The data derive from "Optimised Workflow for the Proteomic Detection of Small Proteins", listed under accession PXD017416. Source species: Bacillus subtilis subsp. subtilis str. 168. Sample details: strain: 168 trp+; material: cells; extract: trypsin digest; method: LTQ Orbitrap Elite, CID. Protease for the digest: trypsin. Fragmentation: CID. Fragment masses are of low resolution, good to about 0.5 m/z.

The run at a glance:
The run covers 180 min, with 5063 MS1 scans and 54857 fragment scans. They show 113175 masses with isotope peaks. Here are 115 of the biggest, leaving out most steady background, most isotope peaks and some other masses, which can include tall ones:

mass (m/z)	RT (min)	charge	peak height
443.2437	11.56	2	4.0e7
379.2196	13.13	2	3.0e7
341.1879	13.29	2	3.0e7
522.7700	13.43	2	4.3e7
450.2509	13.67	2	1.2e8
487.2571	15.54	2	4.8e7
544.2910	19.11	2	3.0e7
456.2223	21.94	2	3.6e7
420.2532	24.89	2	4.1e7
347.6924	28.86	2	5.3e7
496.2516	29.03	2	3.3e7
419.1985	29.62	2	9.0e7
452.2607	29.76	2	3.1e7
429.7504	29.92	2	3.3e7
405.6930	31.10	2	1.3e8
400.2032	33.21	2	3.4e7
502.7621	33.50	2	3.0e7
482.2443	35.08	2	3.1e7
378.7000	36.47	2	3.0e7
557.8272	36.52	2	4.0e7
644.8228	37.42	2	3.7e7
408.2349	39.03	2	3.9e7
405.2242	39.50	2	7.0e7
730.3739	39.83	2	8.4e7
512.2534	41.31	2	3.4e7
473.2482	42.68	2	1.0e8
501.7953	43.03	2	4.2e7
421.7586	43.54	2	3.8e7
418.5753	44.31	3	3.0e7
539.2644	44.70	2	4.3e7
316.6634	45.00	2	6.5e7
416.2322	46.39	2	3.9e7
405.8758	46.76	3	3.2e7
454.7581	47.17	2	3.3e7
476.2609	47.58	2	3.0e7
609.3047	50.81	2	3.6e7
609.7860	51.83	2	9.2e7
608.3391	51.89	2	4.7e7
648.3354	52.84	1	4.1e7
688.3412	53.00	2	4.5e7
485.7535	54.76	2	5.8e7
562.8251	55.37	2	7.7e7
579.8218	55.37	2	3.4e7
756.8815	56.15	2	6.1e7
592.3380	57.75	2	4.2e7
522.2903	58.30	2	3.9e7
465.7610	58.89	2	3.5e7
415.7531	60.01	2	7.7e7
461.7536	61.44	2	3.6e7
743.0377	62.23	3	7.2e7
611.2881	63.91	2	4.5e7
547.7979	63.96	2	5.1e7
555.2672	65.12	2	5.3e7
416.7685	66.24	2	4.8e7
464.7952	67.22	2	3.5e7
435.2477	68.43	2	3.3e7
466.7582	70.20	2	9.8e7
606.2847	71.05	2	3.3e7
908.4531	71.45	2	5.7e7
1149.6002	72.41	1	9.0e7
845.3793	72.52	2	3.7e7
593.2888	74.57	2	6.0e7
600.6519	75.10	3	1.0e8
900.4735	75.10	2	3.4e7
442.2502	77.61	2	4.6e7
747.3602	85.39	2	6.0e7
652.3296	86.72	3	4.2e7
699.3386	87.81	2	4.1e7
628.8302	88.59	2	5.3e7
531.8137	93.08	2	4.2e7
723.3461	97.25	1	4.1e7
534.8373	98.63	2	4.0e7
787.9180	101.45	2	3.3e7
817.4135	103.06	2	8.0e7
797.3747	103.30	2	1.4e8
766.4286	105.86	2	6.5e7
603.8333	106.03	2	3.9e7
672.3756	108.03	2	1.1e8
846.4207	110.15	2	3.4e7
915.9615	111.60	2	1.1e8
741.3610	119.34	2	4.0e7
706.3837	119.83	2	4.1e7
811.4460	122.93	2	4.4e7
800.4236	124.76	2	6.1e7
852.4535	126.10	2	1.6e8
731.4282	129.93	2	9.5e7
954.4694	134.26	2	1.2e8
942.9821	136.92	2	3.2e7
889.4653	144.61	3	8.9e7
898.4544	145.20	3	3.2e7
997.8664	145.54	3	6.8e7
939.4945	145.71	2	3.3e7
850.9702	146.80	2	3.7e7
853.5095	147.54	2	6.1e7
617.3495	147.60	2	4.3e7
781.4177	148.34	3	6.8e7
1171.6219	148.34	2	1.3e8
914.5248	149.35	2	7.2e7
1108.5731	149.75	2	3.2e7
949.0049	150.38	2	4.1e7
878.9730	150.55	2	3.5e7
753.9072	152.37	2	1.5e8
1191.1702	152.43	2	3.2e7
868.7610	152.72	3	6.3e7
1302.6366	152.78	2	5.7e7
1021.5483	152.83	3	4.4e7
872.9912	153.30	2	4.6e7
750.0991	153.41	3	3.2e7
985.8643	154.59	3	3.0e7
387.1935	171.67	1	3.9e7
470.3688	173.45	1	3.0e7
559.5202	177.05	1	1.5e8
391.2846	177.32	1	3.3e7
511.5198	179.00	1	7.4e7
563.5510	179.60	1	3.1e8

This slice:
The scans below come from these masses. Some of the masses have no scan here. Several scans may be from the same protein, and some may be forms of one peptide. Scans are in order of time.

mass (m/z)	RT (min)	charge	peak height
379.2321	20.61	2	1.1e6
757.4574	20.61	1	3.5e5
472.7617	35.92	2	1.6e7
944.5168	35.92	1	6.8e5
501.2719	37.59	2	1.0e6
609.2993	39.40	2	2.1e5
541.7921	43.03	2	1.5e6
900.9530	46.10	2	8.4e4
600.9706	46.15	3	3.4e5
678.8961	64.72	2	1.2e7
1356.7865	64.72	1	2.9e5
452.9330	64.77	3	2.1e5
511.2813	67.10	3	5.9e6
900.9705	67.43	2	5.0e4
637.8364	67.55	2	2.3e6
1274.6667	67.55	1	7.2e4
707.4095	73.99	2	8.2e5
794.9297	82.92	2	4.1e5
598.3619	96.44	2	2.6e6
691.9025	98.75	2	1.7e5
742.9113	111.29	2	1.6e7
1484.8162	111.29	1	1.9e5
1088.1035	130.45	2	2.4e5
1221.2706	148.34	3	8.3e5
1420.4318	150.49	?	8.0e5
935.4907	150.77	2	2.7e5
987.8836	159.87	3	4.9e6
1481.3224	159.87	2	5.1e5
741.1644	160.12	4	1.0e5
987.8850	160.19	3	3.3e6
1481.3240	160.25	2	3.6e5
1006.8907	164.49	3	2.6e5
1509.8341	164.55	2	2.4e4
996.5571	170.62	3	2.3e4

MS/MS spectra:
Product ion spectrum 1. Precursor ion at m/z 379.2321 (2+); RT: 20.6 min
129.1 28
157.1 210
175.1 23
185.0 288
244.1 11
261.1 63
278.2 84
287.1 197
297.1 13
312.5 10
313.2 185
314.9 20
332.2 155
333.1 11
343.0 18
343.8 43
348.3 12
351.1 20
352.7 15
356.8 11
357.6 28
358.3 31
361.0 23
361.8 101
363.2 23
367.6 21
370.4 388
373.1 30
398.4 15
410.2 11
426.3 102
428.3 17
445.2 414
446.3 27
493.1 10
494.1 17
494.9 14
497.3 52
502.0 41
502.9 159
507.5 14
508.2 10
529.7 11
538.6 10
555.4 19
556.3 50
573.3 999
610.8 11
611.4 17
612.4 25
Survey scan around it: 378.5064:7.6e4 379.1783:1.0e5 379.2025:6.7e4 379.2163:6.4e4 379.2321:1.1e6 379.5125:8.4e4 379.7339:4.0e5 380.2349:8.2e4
Fragment matches: y2 +NK at 261.1 | y3 +A at 332.2 | y4 +I at 445.2 | y5 +Q at 573.3 | y5^2+ at 287.1 | y6^2+ +L at 343.8 | b2 +AL at 185.0 | b3 +Q at 313.2 | b4 +I at 426.3 | b5 +A at 497.3 | y1-18 at 129.1 | y5-17 at 556.3 | a2 at 157.1 | prec-18^2+ at 370.4 | y4 isotope at 446.3
Putative peptide: ALQIANK (near certain)

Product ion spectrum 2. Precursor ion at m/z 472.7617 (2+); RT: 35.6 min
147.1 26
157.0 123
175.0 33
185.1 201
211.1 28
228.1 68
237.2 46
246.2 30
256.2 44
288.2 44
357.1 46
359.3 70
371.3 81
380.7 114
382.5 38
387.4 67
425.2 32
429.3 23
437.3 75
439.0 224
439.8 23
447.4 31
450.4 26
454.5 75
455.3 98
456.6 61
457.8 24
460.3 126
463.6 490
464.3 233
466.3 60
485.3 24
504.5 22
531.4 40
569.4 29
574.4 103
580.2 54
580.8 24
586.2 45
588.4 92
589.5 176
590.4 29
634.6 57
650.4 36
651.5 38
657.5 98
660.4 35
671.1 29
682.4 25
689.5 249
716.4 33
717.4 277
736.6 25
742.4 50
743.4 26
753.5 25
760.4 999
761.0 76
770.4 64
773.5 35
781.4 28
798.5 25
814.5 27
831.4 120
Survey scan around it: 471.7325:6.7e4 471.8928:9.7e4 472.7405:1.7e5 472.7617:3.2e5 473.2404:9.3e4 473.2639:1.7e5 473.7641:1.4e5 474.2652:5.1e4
Fragment matches: y2 +LR at 288.2 | y3 +A at 359.3 | y4 +T at 460.3 | y5 +N at 574.4 | y6 +D at 689.5 | y7 +A at 760.4 | y7^2+ at 380.7 | b2 +AL at 185.1 | b3 +A at 256.2 | b4 +D at 371.3 | b5 +N at 485.3 | b6 +T at 586.2 | b7 +A at 657.5 | b8 +L at 770.4 | b8-17 at 753.5 | y1-18 or a2 at 157.0 | prec-18^2+ at 463.6
Putative peptide: ALADNTALR (near certain)

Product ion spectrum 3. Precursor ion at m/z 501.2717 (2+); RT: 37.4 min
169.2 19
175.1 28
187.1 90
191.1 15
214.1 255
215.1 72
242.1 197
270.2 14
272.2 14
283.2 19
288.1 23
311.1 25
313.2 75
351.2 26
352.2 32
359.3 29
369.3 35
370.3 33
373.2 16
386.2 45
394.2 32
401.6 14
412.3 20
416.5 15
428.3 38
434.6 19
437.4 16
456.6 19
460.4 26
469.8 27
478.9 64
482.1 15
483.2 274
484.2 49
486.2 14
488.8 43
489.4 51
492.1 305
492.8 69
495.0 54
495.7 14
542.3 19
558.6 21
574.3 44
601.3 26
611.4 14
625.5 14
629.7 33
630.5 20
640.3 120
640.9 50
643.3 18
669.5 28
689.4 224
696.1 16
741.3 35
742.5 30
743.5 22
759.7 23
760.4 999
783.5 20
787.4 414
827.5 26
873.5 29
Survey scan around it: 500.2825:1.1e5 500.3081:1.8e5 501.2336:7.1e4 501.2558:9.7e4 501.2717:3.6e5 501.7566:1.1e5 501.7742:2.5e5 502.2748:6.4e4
Relative to scan 2, the neutral mass is about 57.02 Da heavier. Shared peaks include scan 2's y2, y3, y4, y5, y6 and y7. Shifted by that mass: scan 2's b2 to 242.1, b3 to 313.2, b5 to 542.3, b6 to 643.3, b8 to 827.5.
Fragment matches: y1 +R at 175.1 | y2 +L at 288.1 | y3 +A at 359.3 | y4 +T at 460.4 | y5 +N at 574.3 | y6 +D at 689.4 | y7 +A at 760.4 | y8 +L at 873.5 | b2 +(cam)-AL at 242.1 | b3 +A at 313.2 | b5 +DN at 542.3 | b6 +T at 643.3 | b8 +AL at 827.5 | a2 at 214.1 | prec-18^2+ at 492.1
Putative peptide: (cam)-ALADNTALR (likely)

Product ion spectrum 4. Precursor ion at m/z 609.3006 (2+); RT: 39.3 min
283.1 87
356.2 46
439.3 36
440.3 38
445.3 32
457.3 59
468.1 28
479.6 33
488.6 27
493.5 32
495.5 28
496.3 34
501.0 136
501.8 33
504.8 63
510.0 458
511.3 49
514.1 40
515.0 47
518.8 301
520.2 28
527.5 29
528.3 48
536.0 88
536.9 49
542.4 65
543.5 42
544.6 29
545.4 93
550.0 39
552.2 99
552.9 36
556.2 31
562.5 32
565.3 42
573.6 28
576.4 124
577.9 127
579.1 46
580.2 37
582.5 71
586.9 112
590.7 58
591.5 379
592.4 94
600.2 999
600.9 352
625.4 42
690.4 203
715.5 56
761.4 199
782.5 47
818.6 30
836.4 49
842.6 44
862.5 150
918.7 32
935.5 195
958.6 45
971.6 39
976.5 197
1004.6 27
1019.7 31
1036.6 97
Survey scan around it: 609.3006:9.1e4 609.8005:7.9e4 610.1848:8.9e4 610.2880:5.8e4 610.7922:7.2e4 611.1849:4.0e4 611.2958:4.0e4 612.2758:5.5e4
Fragment matches: y2 +TY at 283.1 | y5 +GHV at 576.4 | y6 +N at 690.4 | y7 +A at 761.4 | y8 +T at 862.5 | y9 +N at 976.5 | y10^2+ +L at 545.4 | b4 at 356.2 | b5 +T at 457.3 | b6 +A at 528.3 | b9 +NGH at 836.4 | b10 +V at 935.5 | b11 +T at 1036.6 | b11^2+ at 518.8 | b5-18 at 439.3 | b5-17 at 440.3 | b6-17 at 511.3 | b7-17 at 625.4 | b11-18^2+ at 510.0 | prec-18^2+ at 600.2
Putative peptide: AGLNTANGHVTY (near certain)

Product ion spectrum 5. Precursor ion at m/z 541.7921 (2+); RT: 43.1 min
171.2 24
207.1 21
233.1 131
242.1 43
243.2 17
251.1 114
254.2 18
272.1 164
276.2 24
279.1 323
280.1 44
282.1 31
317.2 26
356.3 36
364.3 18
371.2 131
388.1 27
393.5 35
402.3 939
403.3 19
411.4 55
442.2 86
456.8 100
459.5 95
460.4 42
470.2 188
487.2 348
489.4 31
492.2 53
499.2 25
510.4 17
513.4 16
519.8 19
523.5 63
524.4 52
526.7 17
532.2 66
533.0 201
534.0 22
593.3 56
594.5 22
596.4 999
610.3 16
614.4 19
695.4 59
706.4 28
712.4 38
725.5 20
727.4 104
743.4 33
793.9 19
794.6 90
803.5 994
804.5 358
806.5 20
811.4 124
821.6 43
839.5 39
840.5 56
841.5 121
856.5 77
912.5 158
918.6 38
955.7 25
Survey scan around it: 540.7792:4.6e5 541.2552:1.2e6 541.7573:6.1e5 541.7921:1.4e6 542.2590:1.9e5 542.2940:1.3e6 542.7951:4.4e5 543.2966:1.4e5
Fragment matches: y2 +PR at 272.1 | y3 +V at 371.2 | y4 +A at 442.2 | y6 +PG at 596.4 | y7 +M at 727.4 | y8 +N at 841.5 | y9 +A at 912.5 | y9^2+ at 456.8 | b2 +AV at 171.2 | b3 +A at 242.1 | b4 +N at 356.3 | b5 +M at 487.2 | b8 +PGA at 712.4 | b9 +V at 811.4 | b5-17 at 470.2 | b8-17 at 695.4 | prec-18^2+ at 533.0
Putative peptide: AVANMPGAVPR (near certain)

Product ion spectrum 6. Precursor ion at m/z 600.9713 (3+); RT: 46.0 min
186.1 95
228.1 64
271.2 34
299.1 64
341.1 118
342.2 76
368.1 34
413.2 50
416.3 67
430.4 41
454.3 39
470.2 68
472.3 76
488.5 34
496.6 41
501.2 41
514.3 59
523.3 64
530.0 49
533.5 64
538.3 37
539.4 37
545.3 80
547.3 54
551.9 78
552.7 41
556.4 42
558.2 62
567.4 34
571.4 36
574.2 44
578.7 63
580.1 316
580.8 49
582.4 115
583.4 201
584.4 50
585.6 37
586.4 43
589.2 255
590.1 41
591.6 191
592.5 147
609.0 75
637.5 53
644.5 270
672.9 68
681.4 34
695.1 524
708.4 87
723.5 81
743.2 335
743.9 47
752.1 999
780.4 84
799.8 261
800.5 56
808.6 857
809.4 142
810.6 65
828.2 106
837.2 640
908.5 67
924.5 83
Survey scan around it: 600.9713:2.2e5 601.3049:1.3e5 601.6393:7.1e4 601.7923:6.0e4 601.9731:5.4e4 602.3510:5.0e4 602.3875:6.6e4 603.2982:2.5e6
Fragment matches: y4 at 416.3 | y5 +E at 545.3 | y6 +Y at 708.4 | y8 +VT at 908.5 | y9^2+ +H at 523.3 | y10^2+ +G at 551.9 | y11^2+ +N at 609.0 | y12^2+ +A at 644.5 | y13^2+ +T at 695.1 | y14^2+ +N at 752.1 | y15^2+ +L at 808.6 | y16^2+ +G at 837.2 | b2 +(cam)-AG at 186.1 | b3 +L at 299.1 | b4 +N at 413.2 | b5 +T at 514.3 | b11^2+ at 547.3 | b6-18 at 567.4 | b7-18 at 681.4 | a3 at 271.2
Putative peptide: (cam)-AGLNTANGHVTYEAVAR (very likely)

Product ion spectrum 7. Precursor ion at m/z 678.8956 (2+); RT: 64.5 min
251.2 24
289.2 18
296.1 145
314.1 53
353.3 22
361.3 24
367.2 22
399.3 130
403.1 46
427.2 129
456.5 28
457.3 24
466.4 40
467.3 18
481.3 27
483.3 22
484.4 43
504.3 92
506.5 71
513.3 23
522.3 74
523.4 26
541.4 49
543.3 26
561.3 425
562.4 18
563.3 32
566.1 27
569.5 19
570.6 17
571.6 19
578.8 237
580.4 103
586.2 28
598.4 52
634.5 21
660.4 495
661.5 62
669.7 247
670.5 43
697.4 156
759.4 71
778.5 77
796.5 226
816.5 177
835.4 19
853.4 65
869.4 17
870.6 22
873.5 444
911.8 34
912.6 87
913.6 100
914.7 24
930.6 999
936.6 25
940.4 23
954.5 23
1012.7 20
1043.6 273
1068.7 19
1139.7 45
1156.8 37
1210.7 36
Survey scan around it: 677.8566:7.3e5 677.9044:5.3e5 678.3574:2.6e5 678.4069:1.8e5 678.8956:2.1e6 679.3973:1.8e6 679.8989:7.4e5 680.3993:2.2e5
Fragment matches: y3 +AAK at 289.2 | y4 +N at 403.1 | y5 +T at 504.3 | y6 +G at 561.3 | y7 +V at 660.4 | y8 +V at 759.4 | y9 +G at 816.5 | y10 +G at 873.5 | y11 +G at 930.6 | y12 +I at 1043.6 | y12^2+ at 522.3 | y13 +I at 1156.8 | y13^2+ at 578.8 | b3 +VTI at 314.1 | b4 +I at 427.2 | b5 +G at 484.4 | b6 +G at 541.4 | b7 +G at 598.4 | b8 +V at 697.4 | b9 +V at 796.5 | b10 +G at 853.4 | b11 +T at 954.5 | b12 +N at 1068.7 | b14 +AA at 1210.7 | y6-18 at 543.3 | y11-18 at 912.6 | b3-18 at 296.1 | b5-18 at 466.4 | b7-18 at 580.4 | b9-18 at 778.5 | b11-18 at 936.6 | a4 at 399.3 | a5 at 456.5 | prec-18^2+ at 669.7 | y6 isotope at 562.4 | y7 isotope at 661.5
Putative peptide: VTIIGGGVVGTNAAK (near certain)

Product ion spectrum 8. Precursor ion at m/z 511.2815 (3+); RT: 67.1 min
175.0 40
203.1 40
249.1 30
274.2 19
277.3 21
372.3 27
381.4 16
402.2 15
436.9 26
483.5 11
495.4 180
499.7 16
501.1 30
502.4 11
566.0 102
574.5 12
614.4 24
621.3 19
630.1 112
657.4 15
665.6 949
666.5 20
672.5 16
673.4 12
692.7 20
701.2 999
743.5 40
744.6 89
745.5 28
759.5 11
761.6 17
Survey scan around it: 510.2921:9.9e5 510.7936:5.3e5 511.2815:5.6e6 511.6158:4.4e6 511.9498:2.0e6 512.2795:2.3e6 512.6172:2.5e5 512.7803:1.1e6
Fragment matches: y3 +KPK at 372.3 | y5 +LE at 614.4 | y10^2+ at 566.0 | y11^2+ +Q at 630.1 | y12^2+ +A at 665.6 | y13^2+ +A at 701.2 | b2 +MA at 203.1 | b3 +A at 274.2 | b4 +Q at 402.2 | y6-18 at 743.5 | y6-17 at 744.6 | a2 at 175.0 | y6-17 isotope at 745.5
Putative peptide: MAAQIGAQFLEKPK (near certain)

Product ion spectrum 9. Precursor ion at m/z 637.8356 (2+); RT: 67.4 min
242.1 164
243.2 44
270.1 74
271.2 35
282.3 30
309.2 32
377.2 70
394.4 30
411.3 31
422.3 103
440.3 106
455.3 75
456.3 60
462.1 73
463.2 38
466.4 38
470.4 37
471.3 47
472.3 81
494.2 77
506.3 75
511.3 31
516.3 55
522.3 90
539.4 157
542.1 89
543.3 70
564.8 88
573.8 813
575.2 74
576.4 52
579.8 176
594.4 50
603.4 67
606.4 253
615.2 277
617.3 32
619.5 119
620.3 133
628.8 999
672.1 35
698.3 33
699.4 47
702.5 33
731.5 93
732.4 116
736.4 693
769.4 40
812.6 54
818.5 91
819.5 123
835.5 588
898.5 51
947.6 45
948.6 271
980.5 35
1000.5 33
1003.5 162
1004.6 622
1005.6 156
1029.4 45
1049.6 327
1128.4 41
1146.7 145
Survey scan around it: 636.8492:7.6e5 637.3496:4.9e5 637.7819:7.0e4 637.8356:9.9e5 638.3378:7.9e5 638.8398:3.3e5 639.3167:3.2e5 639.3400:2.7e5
Fragment matches: y3 +MVK at 377.2 | y4 +E at 506.3 | y6 +TE at 736.4 | y7 +V at 835.5 | y8 +L at 948.6 | y9 +T at 1049.6 | y10 +P at 1146.7 | y10^2+ at 573.8 | b4 at 440.3 | b5 +V at 539.4 | b7 +TE at 769.4 | b8 +E at 898.5 | b9 +M at 1029.4 | y5-18 at 617.3 | y7-17 at 818.5 | y10-18^2+ at 564.8 | b3-18 at 309.2 | b4-18 at 422.3 | a5 at 511.3 | prec-18^2+ at 628.8
Putative peptide: (cam)-APTLVTEEMVK (very likely)

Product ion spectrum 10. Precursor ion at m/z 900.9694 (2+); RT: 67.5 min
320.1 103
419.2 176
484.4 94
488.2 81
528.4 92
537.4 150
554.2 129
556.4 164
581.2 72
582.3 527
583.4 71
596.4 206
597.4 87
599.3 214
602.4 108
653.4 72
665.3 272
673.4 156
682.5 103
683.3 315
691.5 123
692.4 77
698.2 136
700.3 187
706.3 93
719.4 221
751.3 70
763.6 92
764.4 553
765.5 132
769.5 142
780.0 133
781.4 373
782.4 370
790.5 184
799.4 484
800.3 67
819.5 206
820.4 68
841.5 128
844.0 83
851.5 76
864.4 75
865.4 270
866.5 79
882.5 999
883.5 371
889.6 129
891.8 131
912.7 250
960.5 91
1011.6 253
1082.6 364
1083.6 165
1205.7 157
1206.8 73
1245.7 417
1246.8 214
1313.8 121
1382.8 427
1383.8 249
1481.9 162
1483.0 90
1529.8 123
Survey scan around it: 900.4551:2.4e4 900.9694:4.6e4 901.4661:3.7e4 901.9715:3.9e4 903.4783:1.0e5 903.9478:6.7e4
Against scan 5, this peptide measures about 718.35 Da heavier. Shared peaks include that scan's y6 and y8. Moved by the same mass: that scan's b2 to 889.6 (b8 here), b3 to 960.5 (b9 here), b5 to 1205.7 (b11 here), b9 to 1529.8 (b15 here).
Fragment matches: y6 at 596.4 | y8 +NM at 841.5 | y10 +VA at 1011.6 | y11 +A at 1082.6 | y12 +Y at 1245.7 | y13 +H at 1382.8 | y14 +V at 1481.9 | y16^2+ +GV at 819.5 | b3 +(+26)-HGV at 320.1 | b4 +V at 419.2 | b5 +H at 556.4 | b6 +Y at 719.4 | b7 +A at 790.5 | b8 +V at 889.6 | b9 +A at 960.5 | b11 +NM at 1205.7 | b15 at 1529.8 | a5 at 528.4 | y6 isotope at 597.4 | y11 isotope at 1083.6 | b11 isotope at 1206.8 | y12 isotope at 1246.8 | y13 isotope at 1383.8 | y14 isotope at 1483.0
Putative peptide: (+26)-HGVVHYAVANMPGAVPR (very likely)

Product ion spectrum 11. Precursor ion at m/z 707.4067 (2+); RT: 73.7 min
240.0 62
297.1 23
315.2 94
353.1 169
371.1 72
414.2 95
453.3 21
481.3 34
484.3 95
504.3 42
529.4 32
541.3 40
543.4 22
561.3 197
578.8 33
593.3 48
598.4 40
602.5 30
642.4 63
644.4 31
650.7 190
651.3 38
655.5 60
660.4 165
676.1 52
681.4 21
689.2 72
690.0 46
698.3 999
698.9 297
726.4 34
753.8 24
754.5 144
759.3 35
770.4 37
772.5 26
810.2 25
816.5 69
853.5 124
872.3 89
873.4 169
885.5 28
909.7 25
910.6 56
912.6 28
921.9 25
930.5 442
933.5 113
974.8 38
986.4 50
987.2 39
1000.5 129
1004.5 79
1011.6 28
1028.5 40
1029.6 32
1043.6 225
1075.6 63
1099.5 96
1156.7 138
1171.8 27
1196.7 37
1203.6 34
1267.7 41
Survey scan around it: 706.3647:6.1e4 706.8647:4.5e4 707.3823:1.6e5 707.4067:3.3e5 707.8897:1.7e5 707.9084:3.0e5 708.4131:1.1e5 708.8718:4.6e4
Relative to scan 7, this peptide measures about 57.02 Da heavier. The peaks in common include scan 7's y6, y7, y9, y10, y11, y12, y13 and y13^2+. Moved by the same mass: that scan's b4 to 484.3, b5 to 541.3, b6 to 598.4, b7 to 655.5, b8 to 754.5.
Fragment matches: y5 at 504.3 | y6 +G at 561.3 | y7 +V at 660.4 | y9 +GV at 816.5 | y10 +G at 873.4 | y11 +G at 930.5 | y12 +I at 1043.6 | y13 +I at 1156.7 | y13^2+ at 578.8 | b4 at 484.3 | b5 +G at 541.3 | b6 +G at 598.4 | b7 +G at 655.5 | b8 +V at 754.5 | b9 +V at 853.5 | b10 +G at 910.6 | b11 +T at 1011.6 | b13 +NA at 1196.7 | b14 +A at 1267.7 | y6-18 at 543.4 | y7-18 at 642.4 | b2-18 at 240.0 | b3-18 at 353.1 | a8 at 726.4 | prec-18^2+ at 698.3
Putative peptide: (cam)-VTIIGGGVVGTNAAK (likely)

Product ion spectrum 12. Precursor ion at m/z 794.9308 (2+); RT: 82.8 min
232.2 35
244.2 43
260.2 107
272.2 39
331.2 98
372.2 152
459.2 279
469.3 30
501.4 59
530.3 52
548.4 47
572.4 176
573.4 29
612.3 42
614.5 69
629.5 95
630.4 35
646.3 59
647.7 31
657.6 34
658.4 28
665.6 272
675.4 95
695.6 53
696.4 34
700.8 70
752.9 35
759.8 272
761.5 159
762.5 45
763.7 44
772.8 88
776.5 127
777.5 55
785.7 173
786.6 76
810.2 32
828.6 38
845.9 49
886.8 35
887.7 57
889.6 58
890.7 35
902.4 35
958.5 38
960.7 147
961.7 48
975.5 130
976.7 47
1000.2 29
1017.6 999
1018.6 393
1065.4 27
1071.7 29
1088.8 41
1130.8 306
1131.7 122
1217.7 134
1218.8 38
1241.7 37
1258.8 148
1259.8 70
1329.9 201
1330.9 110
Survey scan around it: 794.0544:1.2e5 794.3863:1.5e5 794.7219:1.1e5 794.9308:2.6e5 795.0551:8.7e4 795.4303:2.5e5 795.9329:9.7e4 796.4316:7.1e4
Compared with scan 8, this peptide measures about 57.02 Da heavier. Recurring here: that scan's y3, y5 and y12^2+. Shifted by that mass: scan 8's b2 to 260.2, b3 to 331.2, b4 to 459.2.
Fragment matches: y2 +PK at 244.2 | y3 +K at 372.2 | y4 +E at 501.4 | y5 +L at 614.5 | y6 +F at 761.5 | y7 +Q at 889.6 | y8 +A at 960.7 | y9 +G at 1017.6 | y10 +I at 1130.8 | y11 +Q at 1258.8 | y12 +A at 1329.9 | y12^2+ at 665.6 | b2 +(cam)-MA at 260.2 | b3 +A at 331.2 | b4 +Q at 459.2 | b5 +I at 572.4 | b6 +G at 629.5 | b8 +AQ at 828.6 | b9 +F at 975.5 | b10 +L at 1088.8 | b11 +E at 1217.7 | y11-17 at 1241.7 | b6-17 at 612.3 | b9-17 at 958.5 | b10-17 at 1071.7 | a2 at 232.2 | b5 isotope at 573.4 | b6 isotope at 630.4 | y6 isotope at 762.5 | y7 isotope at 890.7 | y8 isotope at 961.7 | b9 isotope at 976.7 | y9 isotope at 1018.6 | y10 isotope at 1131.7 | b11 isotope at 1218.8 | y11 isotope at 1259.8 | y12 isotope at 1330.9
Putative peptide: (cam)-MAAQIGAQFLEKPK (likely)

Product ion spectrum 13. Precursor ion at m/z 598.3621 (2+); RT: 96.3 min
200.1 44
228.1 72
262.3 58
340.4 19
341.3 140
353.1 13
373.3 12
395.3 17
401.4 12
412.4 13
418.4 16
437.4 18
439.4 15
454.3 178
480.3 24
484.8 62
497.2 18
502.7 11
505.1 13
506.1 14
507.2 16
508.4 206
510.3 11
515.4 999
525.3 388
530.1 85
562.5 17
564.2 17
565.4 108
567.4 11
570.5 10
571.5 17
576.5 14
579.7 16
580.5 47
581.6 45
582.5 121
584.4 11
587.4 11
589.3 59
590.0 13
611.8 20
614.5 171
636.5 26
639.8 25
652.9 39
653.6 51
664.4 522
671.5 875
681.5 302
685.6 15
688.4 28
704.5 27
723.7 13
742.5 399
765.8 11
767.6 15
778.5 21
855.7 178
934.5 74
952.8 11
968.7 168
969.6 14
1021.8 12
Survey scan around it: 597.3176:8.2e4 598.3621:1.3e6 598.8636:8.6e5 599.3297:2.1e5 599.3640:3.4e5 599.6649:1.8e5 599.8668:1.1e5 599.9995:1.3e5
Fragment matches: y2 +SR at 262.3 | y5 +PGV at 515.4 | y6 +V at 614.5 | y7 +G at 671.5 | y8 +A at 742.5 | y9 +L at 855.7 | y10 +L at 968.7 | y10^2+ at 484.8 | b2 +(cam)-GI at 228.1 | b3 +L at 341.3 | b4 +L at 454.3 | b5 +A at 525.3 | b6 +G at 582.5 | b7 +V at 681.5 | b8 +P at 778.5 | b10 +GV at 934.5 | b5-17 at 508.4 | b6-17 at 565.4 | a2 at 200.1 | y10 isotope at 969.6
Putative peptide: (cam)-GILLAGVPGVSR (likely)

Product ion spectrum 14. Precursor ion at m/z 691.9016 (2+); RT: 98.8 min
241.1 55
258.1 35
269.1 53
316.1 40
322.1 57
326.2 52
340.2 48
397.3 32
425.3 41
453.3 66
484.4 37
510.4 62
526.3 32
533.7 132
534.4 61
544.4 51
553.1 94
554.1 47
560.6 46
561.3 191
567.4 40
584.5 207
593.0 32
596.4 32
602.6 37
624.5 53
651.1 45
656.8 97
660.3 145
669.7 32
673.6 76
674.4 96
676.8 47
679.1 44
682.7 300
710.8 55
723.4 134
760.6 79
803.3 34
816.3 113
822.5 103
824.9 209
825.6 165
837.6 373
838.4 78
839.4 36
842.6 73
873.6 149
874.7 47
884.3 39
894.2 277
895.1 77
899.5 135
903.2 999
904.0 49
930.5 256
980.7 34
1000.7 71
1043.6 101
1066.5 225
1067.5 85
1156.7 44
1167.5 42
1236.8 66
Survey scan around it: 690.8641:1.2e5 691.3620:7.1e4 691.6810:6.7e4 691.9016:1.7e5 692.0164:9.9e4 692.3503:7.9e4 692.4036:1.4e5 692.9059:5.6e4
Relative to scan 7, the neutral mass is about 26.01 Da heavier. Shared peaks include that scan's y6, y7, y10, y11, y12 and y13. Moved by the same mass: that scan's b3 to 340.2, b4 to 453.3, b5 to 510.4, b6 to 567.4, b7 to 624.5.
Fragment matches: y6 at 561.3 | y7 +V at 660.3 | y10 +GGV at 873.6 | y11 +G at 930.5 | y12 +I at 1043.6 | y13 +I at 1156.7 | b3 +(+26)-VTI at 340.2 | b4 +I at 453.3 | b5 +G at 510.4 | b6 +G at 567.4 | b7 +G at 624.5 | b8 +V at 723.4 | b9 +V at 822.5 | b11 +GT at 980.7 | b14 +NAA at 1236.8 | y6-17 at 544.4 | a4 at 425.3 | a7 at 596.4 | prec-18^2+ at 682.7 | y10 isotope at 874.7
Putative peptide: (+26)-VTIIGGGVVGTNAAK (very likely)

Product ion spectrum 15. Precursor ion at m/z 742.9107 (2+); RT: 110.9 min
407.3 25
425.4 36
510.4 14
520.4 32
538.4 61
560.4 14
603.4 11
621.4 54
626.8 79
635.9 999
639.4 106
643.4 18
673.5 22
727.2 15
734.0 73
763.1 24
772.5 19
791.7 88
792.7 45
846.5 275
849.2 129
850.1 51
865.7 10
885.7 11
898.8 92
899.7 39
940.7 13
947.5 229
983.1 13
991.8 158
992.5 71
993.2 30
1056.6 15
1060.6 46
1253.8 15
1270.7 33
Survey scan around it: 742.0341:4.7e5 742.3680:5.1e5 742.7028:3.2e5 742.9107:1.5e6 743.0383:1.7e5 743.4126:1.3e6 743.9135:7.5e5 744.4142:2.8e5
Fragment matches: y8 at 846.5 | y9 +T at 947.5 | y10 +L at 1060.6 | y12 +PL at 1270.7 | y12^2+ at 635.9 | b4 at 425.4 | b5 +L at 538.4 | b6 +T at 639.4 | y12-18^2+ at 626.8 | b4-18 at 407.3 | b5-18 at 520.4 | b6-18 at 621.4 | prec-18^2+ at 734.0
Putative peptide: TLPLLTPMSEVAGR (very likely)

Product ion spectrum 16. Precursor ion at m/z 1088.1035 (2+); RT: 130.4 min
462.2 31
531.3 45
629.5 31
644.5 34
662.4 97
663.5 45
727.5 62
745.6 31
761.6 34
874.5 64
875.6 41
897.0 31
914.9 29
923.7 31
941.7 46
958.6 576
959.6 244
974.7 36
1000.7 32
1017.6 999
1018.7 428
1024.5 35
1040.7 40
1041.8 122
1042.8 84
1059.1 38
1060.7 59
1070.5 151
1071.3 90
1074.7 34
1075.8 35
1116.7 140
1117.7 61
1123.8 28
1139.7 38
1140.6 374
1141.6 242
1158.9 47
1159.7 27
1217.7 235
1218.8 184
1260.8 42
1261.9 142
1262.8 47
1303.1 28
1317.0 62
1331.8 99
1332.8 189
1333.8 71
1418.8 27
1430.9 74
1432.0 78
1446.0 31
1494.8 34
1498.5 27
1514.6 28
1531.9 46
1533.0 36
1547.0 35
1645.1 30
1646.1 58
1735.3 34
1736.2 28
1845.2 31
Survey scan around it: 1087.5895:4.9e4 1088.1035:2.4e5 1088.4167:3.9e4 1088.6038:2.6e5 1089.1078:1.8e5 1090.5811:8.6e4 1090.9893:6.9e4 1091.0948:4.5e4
Fragment matches: y9 at 1017.6 | y10 +V at 1116.7 | y11 +T at 1217.7 | y13 +NV at 1430.9 | y14 +T at 1531.9 | y15 +L at 1645.1 | b5 at 531.3 | b6 +L at 644.5 | b7 +T at 745.6 | b9 +NV at 958.6 | b13 at 1418.8 | b7-18 at 727.5 | b9-17 at 941.7 | b11-18 at 1140.6 | b9 isotope at 959.6 | y9 isotope at 1018.7 | y10 isotope at 1117.7 | b11-18 isotope at 1141.6 | y11 isotope at 1218.8 | y13 isotope at 1432.0 | y14 isotope at 1533.0
Putative peptide: (cam)-TSTIALTNVTVPYALQIANK (toss-up)

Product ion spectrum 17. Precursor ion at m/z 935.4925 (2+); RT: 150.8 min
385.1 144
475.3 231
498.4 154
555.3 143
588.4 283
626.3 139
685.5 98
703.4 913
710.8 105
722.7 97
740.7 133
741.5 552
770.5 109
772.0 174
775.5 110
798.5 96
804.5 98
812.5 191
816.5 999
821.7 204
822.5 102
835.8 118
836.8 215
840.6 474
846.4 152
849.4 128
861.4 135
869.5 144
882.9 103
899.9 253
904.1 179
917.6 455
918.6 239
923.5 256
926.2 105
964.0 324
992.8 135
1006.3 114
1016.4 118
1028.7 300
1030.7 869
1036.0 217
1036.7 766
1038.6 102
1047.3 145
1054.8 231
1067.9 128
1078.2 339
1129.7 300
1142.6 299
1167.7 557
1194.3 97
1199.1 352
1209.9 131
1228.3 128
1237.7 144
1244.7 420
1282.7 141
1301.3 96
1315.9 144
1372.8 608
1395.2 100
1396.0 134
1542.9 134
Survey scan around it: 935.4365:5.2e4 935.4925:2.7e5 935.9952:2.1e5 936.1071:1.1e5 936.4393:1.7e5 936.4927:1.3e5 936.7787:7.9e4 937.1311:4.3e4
Fragment matches: y4 at 475.3 | y5 +L at 588.4 | y6 +D at 703.4 | y7 +I at 816.5 | y9 +TI at 1030.7 | y10 +V at 1129.7 | y11 +D at 1244.7 | y12 +A at 1315.9 | y13 +G at 1372.8 | y15 +GL at 1542.9 | y15^2+ at 772.0 | y16^2+ +V at 821.7 | b5 at 498.4 | b6 +G at 555.3 | b7 +A at 626.3 | b8 +D at 741.5 | b9 +V at 840.6 | b12 +TII at 1167.7 | b13 +D at 1282.7 | b14 +L at 1396.0 | y7-18 at 798.5 | b10-18 at 923.5 | b11-18 at 1036.7 | a9 or y16-18^2+ at 812.5
Putative peptide: (+26)-MAVGLGADVTIIDLNADR (very likely)

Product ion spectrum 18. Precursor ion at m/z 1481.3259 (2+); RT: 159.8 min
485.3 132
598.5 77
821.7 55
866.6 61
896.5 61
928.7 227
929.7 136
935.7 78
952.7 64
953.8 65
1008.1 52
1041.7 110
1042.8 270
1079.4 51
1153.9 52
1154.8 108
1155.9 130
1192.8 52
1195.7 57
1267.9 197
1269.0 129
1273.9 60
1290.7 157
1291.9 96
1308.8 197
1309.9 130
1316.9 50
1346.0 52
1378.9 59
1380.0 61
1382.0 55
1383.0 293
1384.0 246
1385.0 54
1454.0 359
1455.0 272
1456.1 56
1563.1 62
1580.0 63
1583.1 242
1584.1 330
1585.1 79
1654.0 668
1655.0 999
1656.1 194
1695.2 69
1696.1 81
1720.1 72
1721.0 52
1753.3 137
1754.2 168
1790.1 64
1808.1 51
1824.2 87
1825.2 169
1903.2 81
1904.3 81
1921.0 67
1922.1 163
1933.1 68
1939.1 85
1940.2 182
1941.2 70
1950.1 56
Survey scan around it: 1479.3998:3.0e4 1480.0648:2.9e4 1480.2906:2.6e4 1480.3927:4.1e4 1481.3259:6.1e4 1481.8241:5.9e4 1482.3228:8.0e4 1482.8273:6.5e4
Fragment matches: y5 at 485.3 | y9 at 928.7 | y10 +I at 1041.7 | y11 +L at 1154.8 | y12 +L at 1267.9 | y13 +D at 1383.0 | y14 +A at 1454.0 | y15 +E at 1583.1 | y16 +A at 1654.0 | y17 +V at 1753.3 | y18 +A at 1824.2 | y19 +D at 1939.1 | b9 at 952.7 | b13 at 1308.8 | b14 +A at 1380.0 | b16 +EA at 1580.0 | b18 +DL at 1808.1 | y19-17 at 1922.1 | b8-18 at 821.7 | b9-17 at 935.7 | b12-17 at 1192.8 | b13-18 at 1290.7 | b18-18 at 1790.1 | b19-18 at 1903.2 | y9 isotope at 929.7 | y12 isotope at 1269.0 | b13 isotope at 1309.9 | y13 isotope at 1384.0 | y14 isotope at 1455.0 | y17 isotope at 1754.2 | b19-18 isotope at 1904.3
Putative peptide: TLISNPVNIADAVAEADLLIC(cam)AVLIPGAK (near certain)

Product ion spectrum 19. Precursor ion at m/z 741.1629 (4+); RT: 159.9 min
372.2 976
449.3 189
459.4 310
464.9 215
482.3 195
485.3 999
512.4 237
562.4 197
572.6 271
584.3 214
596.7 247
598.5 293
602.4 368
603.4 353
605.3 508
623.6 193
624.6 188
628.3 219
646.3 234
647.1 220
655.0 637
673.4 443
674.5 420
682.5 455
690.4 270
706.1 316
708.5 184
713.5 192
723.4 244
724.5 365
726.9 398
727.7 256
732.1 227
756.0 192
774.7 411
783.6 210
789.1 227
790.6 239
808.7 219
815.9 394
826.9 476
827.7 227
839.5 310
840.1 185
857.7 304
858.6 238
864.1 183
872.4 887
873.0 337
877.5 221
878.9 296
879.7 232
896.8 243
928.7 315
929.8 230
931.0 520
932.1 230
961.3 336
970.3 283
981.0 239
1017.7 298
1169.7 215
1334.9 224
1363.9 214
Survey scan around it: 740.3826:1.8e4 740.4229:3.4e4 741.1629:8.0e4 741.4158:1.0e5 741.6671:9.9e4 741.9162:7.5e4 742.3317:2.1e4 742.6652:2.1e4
Fragment matches: y4 at 372.2 | y5 +I at 485.3 | y6 +L at 598.5 | y9 +C(cam)AV at 928.7 | y9^2+ at 464.9 | y17^2+ at 877.5 | y19^2+ +DA at 970.3 | b8 at 839.5 | b14^2+ at 690.4 | b16^2+ +EA at 790.6 | b19^2+ +DLL at 961.3 | b20^2+ +I at 1017.7 | b27-18^2+ at 1363.9 | y9 isotope at 929.8
Putative peptide: TLISNPVNIADAVAEADLLIC(cam)AVLIPGAK (very likely)

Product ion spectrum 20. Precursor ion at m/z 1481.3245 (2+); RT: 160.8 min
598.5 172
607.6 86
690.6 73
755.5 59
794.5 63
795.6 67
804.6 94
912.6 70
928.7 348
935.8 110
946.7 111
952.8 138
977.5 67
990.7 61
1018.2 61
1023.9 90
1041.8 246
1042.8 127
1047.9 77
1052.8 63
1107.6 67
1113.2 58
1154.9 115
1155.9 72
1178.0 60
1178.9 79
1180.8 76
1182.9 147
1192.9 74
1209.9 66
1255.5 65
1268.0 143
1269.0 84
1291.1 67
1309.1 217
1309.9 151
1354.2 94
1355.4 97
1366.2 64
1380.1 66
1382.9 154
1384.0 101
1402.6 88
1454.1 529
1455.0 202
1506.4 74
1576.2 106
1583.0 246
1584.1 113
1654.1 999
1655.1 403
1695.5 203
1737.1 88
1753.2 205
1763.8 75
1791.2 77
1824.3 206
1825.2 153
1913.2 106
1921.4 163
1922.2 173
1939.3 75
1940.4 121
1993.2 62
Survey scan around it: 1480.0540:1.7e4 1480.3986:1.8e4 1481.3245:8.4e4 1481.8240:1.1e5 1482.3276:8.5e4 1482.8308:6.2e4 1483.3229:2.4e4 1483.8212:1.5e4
The same precursor as scan 18. Recurring here: scan 18's y12, y13, y14, y15, y16, y17, y18 and y19.
Fragment matches: y9 at 928.7 | y10 +I at 1041.8 | y11 +L at 1154.9 | y12 +L at 1268.0 | y13 +D at 1382.9 | y14 +A at 1454.1 | y15 +E at 1583.0 | y16 +A at 1654.1 | y17 +V at 1753.2 | y18 +A at 1824.3 | y18^2+ at 912.6 | y19 +D at 1939.3 | b9 at 952.8 | b10 +A at 1023.9 | b12 +DA at 1209.9 | b14 +VA at 1380.1 | y20-17 at 1993.2 | b9-17 at 935.8 | b12-17 at 1192.9 | b18-17 at 1791.2 | y6 or a6 at 598.5 | y26-18^2+ or b13 at 1309.1 | y10 isotope at 1042.8 | y11 isotope at 1155.9 | y12 isotope at 1269.0 | y13 isotope at 1384.0 | y14 isotope at 1455.0 | y15 isotope at 1584.1 | y16 isotope at 1655.1 | y18 isotope at 1825.2
Putative peptide: TLISNPVNIADAVAEADLLIC(cam)AVLIPGAK (very likely)

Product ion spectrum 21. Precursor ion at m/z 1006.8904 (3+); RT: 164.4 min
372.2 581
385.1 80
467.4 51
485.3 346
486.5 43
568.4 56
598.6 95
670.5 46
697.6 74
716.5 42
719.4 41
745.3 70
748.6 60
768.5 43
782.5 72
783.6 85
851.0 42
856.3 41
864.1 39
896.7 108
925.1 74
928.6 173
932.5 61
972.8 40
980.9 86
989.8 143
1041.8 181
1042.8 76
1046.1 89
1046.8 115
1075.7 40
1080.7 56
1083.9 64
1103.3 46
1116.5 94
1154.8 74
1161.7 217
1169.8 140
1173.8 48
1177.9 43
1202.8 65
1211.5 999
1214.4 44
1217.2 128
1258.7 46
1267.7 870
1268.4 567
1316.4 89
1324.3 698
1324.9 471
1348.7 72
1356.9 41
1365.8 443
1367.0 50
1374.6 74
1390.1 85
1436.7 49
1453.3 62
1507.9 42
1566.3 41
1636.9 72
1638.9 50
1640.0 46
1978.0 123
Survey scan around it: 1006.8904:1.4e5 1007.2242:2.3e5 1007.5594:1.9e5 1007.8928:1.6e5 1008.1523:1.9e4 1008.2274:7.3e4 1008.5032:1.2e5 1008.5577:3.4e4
Against scan 18, this peptide measures about 57.01 Da heavier. Shared peaks include that scan's y5, y9, y10 and y11. Shifted by that mass: scan 18's b13 to 1365.8, b16 to 1636.9.
Fragment matches: y4 at 372.2 | y5 +I at 485.3 | y7 +VL at 697.6 | y8 +A at 768.5 | y9 +C(cam) at 928.6 | y10 +I at 1041.8 | y11 +L at 1154.8 | y24^2+ at 1217.2 | y27^2+ +ISN at 1374.6 | b7 at 782.5 | b8 +N at 896.7 | b10 +IA at 1080.7 | b13 +DAV at 1365.8 | b15^2+ +AE at 783.6 | b16 +A at 1636.9 | b19 +DLL at 1978.0 | b19^2+ at 989.8 | b20^2+ +I at 1046.1 | b22^2+ +C(cam)A at 1161.7 | b23^2+ +V at 1211.5 | b25^2+ +LI at 1324.3 | y5-18 at 467.4 | b5-18 at 568.4 | b13-17 at 1348.7 | b24-18^2+ at 1258.7 | y6 or b11^2+ at 598.6 | y12 or b24^2+ at 1267.7 | y5 isotope at 486.5 | y10 isotope at 1042.8 | b13 isotope at 1367.0
Putative peptide: (cam)-TLISNPVNIADAVAEADLLIC(cam)AVLIPGAK (likely)

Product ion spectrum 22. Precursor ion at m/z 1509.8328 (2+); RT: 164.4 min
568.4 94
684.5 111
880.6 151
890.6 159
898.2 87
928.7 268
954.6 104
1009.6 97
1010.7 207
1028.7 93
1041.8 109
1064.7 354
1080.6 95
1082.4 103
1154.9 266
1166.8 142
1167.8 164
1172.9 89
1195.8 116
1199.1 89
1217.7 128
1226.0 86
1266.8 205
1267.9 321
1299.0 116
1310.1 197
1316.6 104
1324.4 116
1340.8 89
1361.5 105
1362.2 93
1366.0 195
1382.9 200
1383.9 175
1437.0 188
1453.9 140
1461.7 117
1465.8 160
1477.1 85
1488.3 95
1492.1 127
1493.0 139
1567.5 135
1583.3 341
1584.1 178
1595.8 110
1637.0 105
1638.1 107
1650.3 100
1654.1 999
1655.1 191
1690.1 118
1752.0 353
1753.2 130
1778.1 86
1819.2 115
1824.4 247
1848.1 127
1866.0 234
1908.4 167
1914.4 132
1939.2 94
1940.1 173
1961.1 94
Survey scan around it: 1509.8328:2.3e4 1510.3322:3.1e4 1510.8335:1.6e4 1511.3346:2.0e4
Fragment matches: y9 at 928.7 | y10 +I at 1041.8 | y11 +L at 1154.9 | y12 +L at 1267.9 | y13 +D at 1382.9 | y14 +A at 1453.9 | y15 +E at 1583.3 | y16 +A at 1654.1 | y18 +AV at 1824.4 | y19 +D at 1939.2 | b9 at 1009.6 | b10 +A at 1080.6 | b11 +D at 1195.8 | b12 +A at 1266.8 | b13 +V at 1366.0 | b16 +AEA at 1637.0 | b17 +D at 1752.0 | b5-18 at 568.4 | b18-17 at 1848.1 | b19-17 at 1961.1 | a11 at 1167.8 | b14 or y14-17 at 1437.0 | y13 isotope at 1383.9 | y15 isotope at 1584.1 | b16 isotope at 1638.1 | y16 isotope at 1655.1
Putative peptide: (cam)-TLISNPVNIADAVAEADLLIC(cam)AVLIPGAK (toss-up)

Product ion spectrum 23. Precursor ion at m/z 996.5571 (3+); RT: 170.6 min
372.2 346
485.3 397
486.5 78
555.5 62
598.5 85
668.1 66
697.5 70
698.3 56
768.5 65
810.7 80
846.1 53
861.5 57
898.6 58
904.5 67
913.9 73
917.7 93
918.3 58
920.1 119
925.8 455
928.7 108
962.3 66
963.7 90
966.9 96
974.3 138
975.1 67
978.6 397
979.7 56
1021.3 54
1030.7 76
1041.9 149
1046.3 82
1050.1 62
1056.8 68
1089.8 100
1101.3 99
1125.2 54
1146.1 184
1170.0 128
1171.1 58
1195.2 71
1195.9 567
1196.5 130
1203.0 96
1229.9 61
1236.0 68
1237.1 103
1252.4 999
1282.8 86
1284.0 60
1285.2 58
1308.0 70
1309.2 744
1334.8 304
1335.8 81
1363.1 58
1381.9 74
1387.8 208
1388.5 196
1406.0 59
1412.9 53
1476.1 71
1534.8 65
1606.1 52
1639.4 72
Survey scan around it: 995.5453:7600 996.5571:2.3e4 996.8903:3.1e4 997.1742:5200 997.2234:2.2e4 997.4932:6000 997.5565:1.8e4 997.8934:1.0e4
Relative to scan 18, the neutral mass is about 26.01 Da heavier. Recurring here: that scan's y5, y9 and y10. Moved by the same mass: that scan's b9 to 978.6, b13 to 1334.8.
Fragment matches: y4 at 372.2 | y5 +I at 485.3 | y6 +L at 598.5 | y7 +V at 697.5 | y9 +C(cam)A at 928.7 | y10 +I at 1041.9 | b5 at 555.5 | b9 at 978.6 | b13 at 1334.8 | b15 +AE at 1534.8 | b18^2+ +ADL at 917.7 | b19^2+ +L at 974.3 | b20^2+ +I at 1030.7 | b22^2+ +C(cam)A at 1146.1 | b23^2+ +V at 1195.9 | b24^2+ +L at 1252.4 | b25^2+ +I at 1309.2 | b14-18 at 1387.8 | y5 isotope at 486.5 | b9 isotope at 979.7 | b13 isotope at 1335.8
Putative peptide: (+26)-TLISNPVNIADAVAEADLLIC(cam)AVLIPGAK (likely)

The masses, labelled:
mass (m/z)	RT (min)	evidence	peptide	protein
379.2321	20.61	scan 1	ALQIANK	ald
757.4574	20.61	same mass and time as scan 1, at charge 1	ALQIANK	ald
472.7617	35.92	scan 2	ALADNTALR	ald
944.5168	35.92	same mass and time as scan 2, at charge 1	ALADNTALR	ald
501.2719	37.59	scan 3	(cam)-ALADNTALR (uncertain)	ald, if the peptide is right
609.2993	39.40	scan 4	AGLNTANGHVTY	ald
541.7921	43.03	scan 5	AVANMPGAVPR	ald
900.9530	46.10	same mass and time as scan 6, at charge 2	(cam)-AGLNTANGHVTYEAVAR	ald
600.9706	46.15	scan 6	(cam)-AGLNTANGHVTYEAVAR	ald
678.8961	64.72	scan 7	VTIIGGGVVGTNAAK	ald
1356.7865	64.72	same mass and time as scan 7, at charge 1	VTIIGGGVVGTNAAK	ald
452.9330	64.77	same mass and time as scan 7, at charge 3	VTIIGGGVVGTNAAK	ald
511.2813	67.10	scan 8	MAAQIGAQFLEKPK	ald
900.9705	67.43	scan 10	(+26)-HGVVHYAVANMPGAVPR	ald
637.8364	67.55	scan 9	(cam)-APTLVTEEMVK	ald
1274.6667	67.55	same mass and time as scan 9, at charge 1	(cam)-APTLVTEEMVK	ald
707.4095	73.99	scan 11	(cam)-VTIIGGGVVGTNAAK (uncertain)	ald, if the peptide is right
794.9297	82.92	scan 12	(cam)-MAAQIGAQFLEKPK (uncertain)	ald, if the peptide is right
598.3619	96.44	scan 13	(cam)-GILLAGVPGVSR (uncertain)	ald, if the peptide is right
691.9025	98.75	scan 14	(+26)-VTIIGGGVVGTNAAK	ald
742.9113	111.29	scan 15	TLPLLTPMSEVAGR	ald
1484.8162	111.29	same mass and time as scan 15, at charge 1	TLPLLTPMSEVAGR	ald
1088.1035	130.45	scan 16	(cam)-TSTIALTNVTVPYALQIANK (only a guess)	ald, if the peptide is right
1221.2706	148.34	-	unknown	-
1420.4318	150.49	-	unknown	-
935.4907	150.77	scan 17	(+26)-MAVGLGADVTIIDLNADR	ald
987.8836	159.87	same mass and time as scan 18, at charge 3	TLISNPVNIADAVAEADLLIC(cam)AVLIPGAK	ald
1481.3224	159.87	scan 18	TLISNPVNIADAVAEADLLIC(cam)AVLIPGAK	ald
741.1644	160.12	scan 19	TLISNPVNIADAVAEADLLIC(cam)AVLIPGAK	ald
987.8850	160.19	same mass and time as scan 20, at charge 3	TLISNPVNIADAVAEADLLIC(cam)AVLIPGAK	ald
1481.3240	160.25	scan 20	TLISNPVNIADAVAEADLLIC(cam)AVLIPGAK	ald
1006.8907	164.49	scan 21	(cam)-TLISNPVNIADAVAEADLLIC(cam)AVLIPGAK (uncertain)	ald, if the peptide is right
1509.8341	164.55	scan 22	(cam)-TLISNPVNIADAVAEADLLIC(cam)AVLIPGAK (only a guess)	ald, if the peptide is right
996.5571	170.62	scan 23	(+26)-TLISNPVNIADAVAEADLLIC(cam)AVLIPGAK (uncertain)	ald, if the peptide is right

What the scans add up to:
- Scans 1, 2, 4, 5, 6, 7, 8, 9, 10, 14, 15, 17, 18, 19 and 20: 12 peptides of Alanine dehydrogenase (ald, Q08352). These scans cover residues 124-151, 169-201, 215-254, 290-306, 320-326 and 331-356 of its 378 residues. Scans 3, 11, 12, 13, 16, 21, 22 and 23 may belong here too.